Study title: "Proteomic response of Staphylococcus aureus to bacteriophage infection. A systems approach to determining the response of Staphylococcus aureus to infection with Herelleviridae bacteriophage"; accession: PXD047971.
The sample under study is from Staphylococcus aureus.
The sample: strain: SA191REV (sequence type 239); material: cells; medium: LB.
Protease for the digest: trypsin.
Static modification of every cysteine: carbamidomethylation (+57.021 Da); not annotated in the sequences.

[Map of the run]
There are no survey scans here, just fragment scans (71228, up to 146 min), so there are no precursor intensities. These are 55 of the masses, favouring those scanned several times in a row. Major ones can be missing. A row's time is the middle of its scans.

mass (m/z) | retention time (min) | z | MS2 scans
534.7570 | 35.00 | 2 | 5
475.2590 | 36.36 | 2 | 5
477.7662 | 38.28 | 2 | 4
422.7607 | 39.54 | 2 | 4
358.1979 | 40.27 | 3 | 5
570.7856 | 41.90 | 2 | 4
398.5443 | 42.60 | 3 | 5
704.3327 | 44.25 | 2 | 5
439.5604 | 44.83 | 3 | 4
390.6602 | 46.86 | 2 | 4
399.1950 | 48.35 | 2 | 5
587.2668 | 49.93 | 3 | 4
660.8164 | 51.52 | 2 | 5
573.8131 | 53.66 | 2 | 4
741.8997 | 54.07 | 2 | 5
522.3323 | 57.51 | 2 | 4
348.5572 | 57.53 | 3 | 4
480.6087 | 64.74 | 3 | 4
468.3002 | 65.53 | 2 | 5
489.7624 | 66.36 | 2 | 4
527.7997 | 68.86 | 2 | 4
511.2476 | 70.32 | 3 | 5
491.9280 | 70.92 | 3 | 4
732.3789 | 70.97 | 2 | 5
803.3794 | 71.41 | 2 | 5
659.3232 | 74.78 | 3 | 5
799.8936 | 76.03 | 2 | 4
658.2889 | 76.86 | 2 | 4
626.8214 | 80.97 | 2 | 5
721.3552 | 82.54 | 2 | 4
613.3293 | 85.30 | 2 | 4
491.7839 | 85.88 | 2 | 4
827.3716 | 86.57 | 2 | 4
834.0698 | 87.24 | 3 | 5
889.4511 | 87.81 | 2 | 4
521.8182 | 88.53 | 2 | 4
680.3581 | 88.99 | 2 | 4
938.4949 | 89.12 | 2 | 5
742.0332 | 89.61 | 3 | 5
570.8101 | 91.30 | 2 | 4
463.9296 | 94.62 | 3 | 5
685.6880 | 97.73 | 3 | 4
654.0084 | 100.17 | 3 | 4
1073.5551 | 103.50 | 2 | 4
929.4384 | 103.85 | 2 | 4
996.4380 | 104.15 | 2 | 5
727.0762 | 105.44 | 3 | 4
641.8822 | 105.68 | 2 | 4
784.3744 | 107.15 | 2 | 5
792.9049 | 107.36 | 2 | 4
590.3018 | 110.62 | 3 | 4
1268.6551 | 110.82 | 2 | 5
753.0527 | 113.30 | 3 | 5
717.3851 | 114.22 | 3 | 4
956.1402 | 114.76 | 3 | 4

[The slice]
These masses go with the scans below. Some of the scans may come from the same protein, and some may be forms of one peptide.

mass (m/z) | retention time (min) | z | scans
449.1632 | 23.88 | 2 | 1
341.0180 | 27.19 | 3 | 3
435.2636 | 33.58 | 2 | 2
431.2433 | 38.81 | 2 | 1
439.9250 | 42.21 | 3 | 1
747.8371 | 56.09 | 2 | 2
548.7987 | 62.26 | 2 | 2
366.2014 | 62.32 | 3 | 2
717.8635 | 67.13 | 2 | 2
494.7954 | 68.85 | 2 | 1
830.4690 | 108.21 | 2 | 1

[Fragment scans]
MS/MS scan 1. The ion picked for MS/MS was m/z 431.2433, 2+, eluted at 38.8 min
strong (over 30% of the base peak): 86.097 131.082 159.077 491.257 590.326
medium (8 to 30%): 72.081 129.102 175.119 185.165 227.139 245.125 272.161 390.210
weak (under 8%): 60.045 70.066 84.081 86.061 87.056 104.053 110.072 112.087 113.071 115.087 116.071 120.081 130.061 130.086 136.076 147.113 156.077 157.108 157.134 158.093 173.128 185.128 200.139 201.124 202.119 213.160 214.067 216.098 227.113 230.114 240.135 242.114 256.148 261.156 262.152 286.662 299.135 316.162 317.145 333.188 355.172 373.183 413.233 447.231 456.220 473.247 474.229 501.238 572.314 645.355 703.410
Fragment ions:
m/z 175.119: y1 +R
m/z 262.152: y2 +S
m/z 333.188: y3 +A
m/z 390.210: y4 +G
m/z 491.257: y5 +T
m/z 590.326: y6 +V
m/z 703.410: y7 +L
m/z 159.077: b2 +SA
m/z 272.161: b3 +L
m/z 157.108: y1-H2O
m/z 158.093: y1-NH3
m/z 245.125: y2-NH3
m/z 316.162: y3-NH3
m/z 373.183: y4-NH3
m/z 473.247: y5-H2O
m/z 474.229: y5-NH3
m/z 572.314: y6-H2O
m/z 286.662: y6-H2O^2
m/z 60.045: a1
m/z 131.082: a2
m/z 157.134: AL-CO internal
m/z 173.128: VT-CO internal
m/z 185.128: AL internal
m/z 185.165: LV-CO internal
m/z 201.124: VT internal
m/z 213.160: LV internal
m/z 216.098: GAS internal
m/z 230.114: TGA internal
m/z 317.145: TGAS internal
m/z 72.081: immonium V
m/z 86.097: immonium L/I
m/z 112.087: immonium R-NH3
Best candidate: SALVTGASR
Estimated confidence: 99%
Protein: 3-oxoacyl-[acyl-carrier-protein] reductase FabG (fabG, P0A0H9)

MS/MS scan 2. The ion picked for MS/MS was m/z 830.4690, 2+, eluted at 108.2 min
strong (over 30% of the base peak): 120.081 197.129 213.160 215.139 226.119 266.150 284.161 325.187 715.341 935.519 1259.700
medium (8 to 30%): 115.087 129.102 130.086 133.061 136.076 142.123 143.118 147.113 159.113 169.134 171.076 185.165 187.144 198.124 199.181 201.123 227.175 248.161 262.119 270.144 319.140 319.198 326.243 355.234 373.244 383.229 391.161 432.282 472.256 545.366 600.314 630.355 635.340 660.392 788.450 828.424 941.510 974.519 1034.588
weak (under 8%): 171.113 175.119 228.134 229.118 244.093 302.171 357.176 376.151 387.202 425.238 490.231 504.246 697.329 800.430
Fragment ions:
m/z 147.113: y1 +K
m/z 248.161: y2 +T
m/z 319.198: y3 +A
m/z 432.282: y4 +L
m/z 545.366: y5 +I
m/z 660.392: y6 +D
m/z 788.450: y7 +Q
m/z 935.519: y8 +F
m/z 1034.588: y9 +V
m/z 1259.700: y11 +PQ
m/z 630.355: y11^2
m/z 215.139: b2 +IT
m/z 302.171: b3 +S
m/z 129.102: y1-H2O
m/z 130.086: y1-NH3
m/z 197.129: b2-H2O
m/z 284.161: b3-H2O
m/z 383.229: b4-H2O
m/z 187.144: a2
m/z 198.124: PQ-CO internal
m/z 199.181: IL-CO internal
m/z 201.123: DI-CO internal
m/z 226.119: PQ internal
m/z 227.175: IL internal
m/z 228.134: QV internal
m/z 229.118: DI internal
m/z 244.093: QD internal
m/z 325.187: VPQ internal
m/z 357.176: QDI internal
m/z 391.161: FQD internal
m/z 472.256: PQVF internal
m/z 490.231: VFQD internal
m/z 504.246: FQDI internal
m/z 600.314: PQVFQ internal
m/z 715.341: PQVFQD internal
m/z 120.081: immonium F
Best candidate: ITSVPQVFQDILATK
Estimated confidence: 99%
Protein: Thioesterase superfamily protein (NCTC5664_01237, A0A380DQ17)

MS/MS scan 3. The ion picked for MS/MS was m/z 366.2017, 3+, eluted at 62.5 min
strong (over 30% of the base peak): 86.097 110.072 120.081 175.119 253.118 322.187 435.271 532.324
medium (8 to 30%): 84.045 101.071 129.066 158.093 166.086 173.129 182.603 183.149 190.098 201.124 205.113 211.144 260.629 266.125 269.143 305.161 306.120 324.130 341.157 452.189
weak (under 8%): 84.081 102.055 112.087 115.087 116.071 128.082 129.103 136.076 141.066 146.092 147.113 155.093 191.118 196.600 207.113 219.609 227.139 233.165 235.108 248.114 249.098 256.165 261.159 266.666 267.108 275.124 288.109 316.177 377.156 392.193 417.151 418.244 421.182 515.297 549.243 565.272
Fragment ions:
m/z 175.119: y1 +R
m/z 322.187: y2 +F
m/z 435.271: y3 +L
m/z 532.324: y4 +P
m/z 266.666: y4^2
m/z 324.130: b3 +GEH
m/z 452.189: b4 +Q
m/z 565.272: b5 +L
m/z 158.093: y1-NH3
m/z 305.161: y2-NH3
m/z 418.244: y3-NH3
m/z 515.297: y4-NH3
m/z 306.120: b3-H2O
m/z 183.149: LP-CO internal
m/z 211.144: LP internal
m/z 233.165: LF-CO internal
m/z 249.098: EH-H2O internal
m/z 261.159: LF internal
m/z 266.125: HQ internal
m/z 267.108: EH internal
m/z 84.045: immonium E-H2O
m/z 86.097: immonium L/I
m/z 101.071: immonium Q
m/z 102.055: immonium E
m/z 110.072: immonium H
m/z 112.087: immonium R-NH3
m/z 120.081: immonium F
Best candidate: GEHQLPLFR
Estimated confidence: 99%
Protein: Glutathione peroxidase homolog BsaA (bsaA, P64290)

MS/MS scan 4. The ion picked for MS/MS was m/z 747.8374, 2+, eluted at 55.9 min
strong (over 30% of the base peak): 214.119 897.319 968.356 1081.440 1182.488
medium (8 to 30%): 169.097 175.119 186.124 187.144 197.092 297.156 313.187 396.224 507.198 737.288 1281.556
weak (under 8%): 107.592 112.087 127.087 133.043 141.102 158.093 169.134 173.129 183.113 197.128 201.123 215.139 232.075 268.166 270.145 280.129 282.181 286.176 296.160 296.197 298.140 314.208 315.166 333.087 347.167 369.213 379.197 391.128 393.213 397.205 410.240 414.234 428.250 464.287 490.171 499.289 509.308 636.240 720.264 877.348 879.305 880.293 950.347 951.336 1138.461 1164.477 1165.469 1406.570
Fragment ions:
m/z 175.119: y1 +R
m/z 347.167: y3 +GD
m/z 507.198: y4 +C
m/z 636.240: y5 +E
m/z 737.288: y6 +T
m/z 897.319: y7 +C
m/z 968.356: y8 +A
m/z 1081.440: y9 +L
m/z 1182.488: y10 +T
m/z 1281.556: y11 +V
m/z 214.119: b2 +VN
m/z 313.187: b3 +V
m/z 414.234: b4 +T
m/z 158.093: y1-NH3
m/z 490.171: y4-NH3
m/z 720.264: y6-NH3
m/z 879.305: y7-H2O
m/z 880.293: y7-NH3
m/z 950.347: y8-H2O
m/z 951.336: y8-NH3
m/z 1164.477: y10-H2O
m/z 1165.469: y10-NH3
m/z 197.092: b2-NH3
m/z 296.160: b3-NH3
m/z 396.224: b4-H2O
m/z 397.205: b4-NH3
m/z 509.308: b5-H2O
m/z 186.124: a2
m/z 173.129: VT-CO internal
m/z 183.113: VT-H2O internal
m/z 187.144: TL-CO internal
m/z 197.128: TL-H2O internal
m/z 201.123: VT internal
m/z 215.139: TL internal
m/z 232.075: AC internal
m/z 268.166: TLA-H2O internal
m/z 286.176: TLA internal
m/z 296.197: VTL-H2O internal
m/z 297.156: NVT-H2O internal
m/z 314.208: VTL internal
m/z 315.166: NVT internal
m/z 333.087: CGD internal
m/z 391.128: CTE internal
m/z 428.250: NVTL internal
m/z 112.087: immonium R-NH3
m/z 133.043: immonium C(cam)
Best candidate: VNVTLACTECGDR
Estimated confidence: 99%
Protein: Large ribosomal subunit protein bL33A (rpmG1, P66227) (or a close relative)

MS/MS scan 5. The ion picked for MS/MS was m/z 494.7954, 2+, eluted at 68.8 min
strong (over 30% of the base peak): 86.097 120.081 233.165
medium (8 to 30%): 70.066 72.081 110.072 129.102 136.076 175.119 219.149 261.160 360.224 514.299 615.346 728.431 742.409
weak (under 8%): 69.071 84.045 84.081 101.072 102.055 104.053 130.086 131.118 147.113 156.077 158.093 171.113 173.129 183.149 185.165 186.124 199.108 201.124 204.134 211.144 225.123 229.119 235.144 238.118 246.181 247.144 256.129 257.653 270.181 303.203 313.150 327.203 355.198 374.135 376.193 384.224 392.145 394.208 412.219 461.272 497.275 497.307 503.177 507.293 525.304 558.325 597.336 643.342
Fragment ions:
m/z 147.113: y1 +K
m/z 261.160: y2 +N
m/z 171.113: b1 +[+42.0106]-K
m/z 514.299: b4 +FPV
m/z 257.653: b4^2
m/z 615.346: b5 +T
m/z 728.431: b6 +I
m/z 129.102: y1-H2O
m/z 130.086: y1-NH3
m/z 327.203: y6-H2O^2
m/z 497.275: b4-NH3
m/z 597.336: b5-H2O
m/z 173.129: VT-CO internal
m/z 201.124: VT internal
m/z 525.304: PVTIN internal
m/z 70.066: immonium P
m/z 72.081: immonium V
m/z 84.081: immonium K-NH3
m/z 86.097: immonium L/I
m/z 120.081: immonium F
Best candidate: [+42.0106]-KFPVTINK
Estimated confidence: 85%
Other candidates: K[+42.0106]FPVTINK [5%]
Protein: Extracellular adherence protein Eap/Map (eap, A0AAE2ZZL2)

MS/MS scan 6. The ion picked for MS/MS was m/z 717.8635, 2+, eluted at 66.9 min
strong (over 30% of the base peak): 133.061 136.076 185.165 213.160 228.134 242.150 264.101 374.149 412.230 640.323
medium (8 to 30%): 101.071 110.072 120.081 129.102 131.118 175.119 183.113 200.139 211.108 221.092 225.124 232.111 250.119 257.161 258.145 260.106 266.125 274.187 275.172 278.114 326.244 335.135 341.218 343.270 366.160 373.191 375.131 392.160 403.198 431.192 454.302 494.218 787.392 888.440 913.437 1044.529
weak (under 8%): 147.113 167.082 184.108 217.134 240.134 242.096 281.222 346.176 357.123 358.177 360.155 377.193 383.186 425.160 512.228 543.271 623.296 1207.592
Fragment ions:
m/z 147.113: y1 +K
m/z 275.172: y2 +Q
m/z 412.230: y3 +H
m/z 543.271: y4 +M
m/z 640.323: y5 +P
m/z 787.392: y6 +F
m/z 888.440: y7 +T
m/z 1044.529: y9 +GV
m/z 1207.592: y10 +Y
m/z 228.134: b2 +LN
m/z 129.102: y1-H2O
m/z 257.161: y2-H2O
m/z 258.145: y2-NH3
m/z 623.296: y5-NH3
m/z 211.108: b2-NH3
m/z 373.191: b3-H2O
m/z 431.192: b4-NH3
m/z 200.139: a2
m/z 335.135: NYG internal
m/z 346.176: TFP internal
m/z 366.160: PMH internal
m/z 494.218: PMHQ internal
m/z 101.071: immonium Q
m/z 110.072: immonium H
m/z 120.081: immonium F
m/z 136.076: immonium Y
Best candidate: LNYGVTFPMHQK
Estimated confidence: 99%
Protein: Glutathione peroxidase homolog BsaA (bsaA, P64290)

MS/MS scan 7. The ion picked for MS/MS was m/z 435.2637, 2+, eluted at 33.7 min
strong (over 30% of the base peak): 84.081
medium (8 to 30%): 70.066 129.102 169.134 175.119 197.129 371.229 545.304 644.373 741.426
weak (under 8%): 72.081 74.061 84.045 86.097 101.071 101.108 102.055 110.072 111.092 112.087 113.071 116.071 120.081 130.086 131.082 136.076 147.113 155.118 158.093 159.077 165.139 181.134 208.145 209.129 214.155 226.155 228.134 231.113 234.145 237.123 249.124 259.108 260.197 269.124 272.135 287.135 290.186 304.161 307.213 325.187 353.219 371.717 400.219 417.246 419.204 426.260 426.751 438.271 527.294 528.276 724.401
Fragment ions:
m/z 175.119: y1 +R
m/z 304.161: y2 +E
m/z 417.246: y3 +I
m/z 545.304: y4 +Q
m/z 644.373: y5 +V
m/z 741.426: y6 +P
m/z 226.155: b2 +KP
m/z 158.093: y1-NH3
m/z 287.135: y2-NH3
m/z 400.219: y3-NH3
m/z 527.294: y4-H2O
m/z 528.276: y4-NH3
m/z 724.401: y6-NH3
m/z 208.145: b2-H2O
m/z 209.129: b2-NH3
m/z 307.213: b3-H2O
m/z 101.108: a1
m/z 426.260: precursor-H2O^2
m/z 426.751: precursor-NH3^2
m/z 325.187: PVQ internal
m/z 438.271: PVQI internal
m/z 70.066: immonium P
m/z 72.081: immonium V
m/z 84.045: immonium E-H2O
m/z 84.081: immonium K-NH3
m/z 86.097: immonium L/I
m/z 101.071: immonium Q
m/z 102.055: immonium E
m/z 112.087: immonium R-NH3
Best candidate: KPVQIER
Estimated confidence: 99%
Protein: Glutathione peroxidase homolog BsaA (bsaA, P64290)

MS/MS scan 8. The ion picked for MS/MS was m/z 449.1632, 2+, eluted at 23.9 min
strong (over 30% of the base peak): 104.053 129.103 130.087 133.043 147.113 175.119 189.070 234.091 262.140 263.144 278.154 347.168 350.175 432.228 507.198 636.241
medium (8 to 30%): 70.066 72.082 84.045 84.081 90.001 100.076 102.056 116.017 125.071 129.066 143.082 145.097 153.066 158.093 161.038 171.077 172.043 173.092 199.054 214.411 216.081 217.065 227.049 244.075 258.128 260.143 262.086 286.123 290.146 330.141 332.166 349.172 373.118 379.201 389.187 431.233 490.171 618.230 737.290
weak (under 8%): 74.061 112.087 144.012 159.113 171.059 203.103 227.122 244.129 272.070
Relative to scan 4, the neutral mass is about 597.35 Da lighter. Shared peaks include that scan's y1, y3, y4, y5 and y6.
Fragment ions:
m/z 175.119: y1 +R
m/z 290.146: y2 +D
m/z 347.168: y3 +G
m/z 507.198: y4 +C
m/z 636.241: y5 +E
m/z 737.290: y6 +T
m/z 262.086: b2 +CT
m/z 158.093: y1-NH3
m/z 330.141: y3-NH3
m/z 490.171: y4-NH3
m/z 618.230: y5-H2O
m/z 244.075: b2-H2O
m/z 373.118: b3-H2O
m/z 133.043: a1
m/z 234.091: a2
m/z 74.061: immonium T
m/z 84.045: immonium E-H2O
m/z 102.056: immonium E
m/z 112.087: immonium R-NH3
Best candidate: CTECGDR
Estimated confidence: 99%
Protein: Large ribosomal subunit protein bL33A (rpmG1, P66227) (or a close relative)

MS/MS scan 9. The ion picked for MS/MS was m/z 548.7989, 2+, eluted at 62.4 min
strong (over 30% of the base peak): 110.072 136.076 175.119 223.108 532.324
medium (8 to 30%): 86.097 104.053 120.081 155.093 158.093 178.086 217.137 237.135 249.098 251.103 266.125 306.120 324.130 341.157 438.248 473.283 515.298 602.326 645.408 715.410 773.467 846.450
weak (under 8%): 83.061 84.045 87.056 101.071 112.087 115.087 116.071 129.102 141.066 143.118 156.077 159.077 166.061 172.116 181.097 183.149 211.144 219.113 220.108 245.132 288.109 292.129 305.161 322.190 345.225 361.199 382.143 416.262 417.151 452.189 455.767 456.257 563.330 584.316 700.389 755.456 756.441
Same neutral mass as scan 3, in a different charge state and at about the same time. The peaks in common include that scan's b3, b4, y1, y2 and y4.
Fragment ions:
m/z 175.119: y1 +R
m/z 322.190: y2 +F
m/z 532.324: y4 +PL
m/z 645.408: y5 +L
m/z 773.467: y6 +Q
m/z 455.767: y7^2 +H
m/z 324.130: b3 +GEH
m/z 452.189: b4 +Q
m/z 158.093: y1-NH3
m/z 305.161: y2-NH3
m/z 515.298: y4-NH3
m/z 756.441: y6-NH3
m/z 306.120: b3-H2O
m/z 159.077: a2
m/z 84.045: immonium E-H2O
m/z 86.097: immonium L/I
m/z 101.071: immonium Q
m/z 110.072: immonium H
m/z 112.087: immonium R-NH3
m/z 120.081: immonium F
Best candidate: GEHQLPLFR
Estimated confidence: 99%
Protein: Glutathione peroxidase homolog BsaA (bsaA, P64290)
Likely also present: SYMLEQGIR, 2+, precursor 548.78. Ions: b2 251.103, y3 345.225, b3 382.143, y4 473.283, y5 602.326, y6 715.410, y7 846.450

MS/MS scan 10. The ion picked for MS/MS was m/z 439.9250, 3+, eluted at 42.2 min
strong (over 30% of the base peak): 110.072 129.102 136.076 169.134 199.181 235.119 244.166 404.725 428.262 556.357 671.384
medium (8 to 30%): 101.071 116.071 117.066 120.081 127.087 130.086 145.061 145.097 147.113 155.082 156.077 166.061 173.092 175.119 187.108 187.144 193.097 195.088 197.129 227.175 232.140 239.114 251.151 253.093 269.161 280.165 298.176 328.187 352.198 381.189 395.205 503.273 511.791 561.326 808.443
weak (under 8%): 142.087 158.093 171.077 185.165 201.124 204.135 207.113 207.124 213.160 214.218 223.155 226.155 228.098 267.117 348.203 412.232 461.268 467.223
Fragment ions:
m/z 175.119: y1 +R
m/z 232.140: y2 +G
m/z 428.262: y4 +PV
m/z 556.357: y5 +K
m/z 671.384: y6 +D
m/z 808.443: y7 +H
m/z 404.725: y7^2
m/z 461.268: y8^2 +I
m/z 511.791: y9^2 +T
m/z 561.326: y10^2 +V
m/z 197.129: b2 +VP
m/z 158.093: y1-NH3
m/z 503.273: y9-NH3^2
m/z 169.134: a2
m/z 280.165: PVT-H2O internal
m/z 298.176: PVT internal
m/z 352.198: TIH internal
m/z 381.189: HDK internal
m/z 467.223: TIHD internal
m/z 110.072: immonium H
Best candidate: VPVTIHDKPVGR
Estimated confidence: 99%
Protein: Thioesterase superfamily protein (NCTC5664_01237, A0A380DQ17)

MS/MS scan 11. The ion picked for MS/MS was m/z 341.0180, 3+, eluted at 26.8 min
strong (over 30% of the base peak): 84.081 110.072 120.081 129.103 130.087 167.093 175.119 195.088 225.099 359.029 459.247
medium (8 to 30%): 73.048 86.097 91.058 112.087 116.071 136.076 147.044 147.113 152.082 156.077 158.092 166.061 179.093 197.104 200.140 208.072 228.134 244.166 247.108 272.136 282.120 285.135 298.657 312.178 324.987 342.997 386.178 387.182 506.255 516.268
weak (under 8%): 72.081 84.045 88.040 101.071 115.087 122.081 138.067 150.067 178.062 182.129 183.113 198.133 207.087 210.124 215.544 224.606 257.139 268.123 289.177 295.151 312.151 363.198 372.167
Fragment ions: none
Best candidate: unknown

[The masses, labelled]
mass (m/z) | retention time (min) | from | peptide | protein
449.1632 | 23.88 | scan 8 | CTECGDR | rpmG1 (or a close relative)
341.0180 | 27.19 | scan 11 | unknown | -
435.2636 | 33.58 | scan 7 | KPVQIER | bsaA
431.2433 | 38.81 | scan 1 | SALVTGASR | fabG
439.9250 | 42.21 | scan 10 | VPVTIHDKPVGR | Thioesterase superfamily protein (A0A380DQ17)
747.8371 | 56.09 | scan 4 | VNVTLACTECGDR | rpmG1 (or a close relative)
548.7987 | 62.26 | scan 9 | GEHQLPLFR | bsaA
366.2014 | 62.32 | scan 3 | GEHQLPLFR | bsaA
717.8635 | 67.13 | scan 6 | LNYGVTFPMHQK | bsaA
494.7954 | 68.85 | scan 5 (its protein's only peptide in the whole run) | [+42.0106]-KFPVTINK (site uncertain) | eap (rests on one peptide)
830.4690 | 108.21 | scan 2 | ITSVPQVFQDILATK | Thioesterase superfamily protein (A0A380DQ17)

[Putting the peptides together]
- Scans 2 and 10: 2 peptides of Thioesterase superfamily protein (NCTC5664_01237, A0A380DQ17). These scans cover residues 70-81 and 122-136 of its 141 residues.
- Scans 3, 6, 7 and 9: 3 peptides of Glutathione peroxidase homolog BsaA (bsaA, P64290). These scans cover residues 84-95, 100-108 and 146-152 of its 158 residues.
- Scans 4 and 8: 2 peptides of Large ribosomal subunit protein bL33A (rpmG1, P66227). These scans cover residues 3-15 of its 49 residues. Each could also come from a close relative.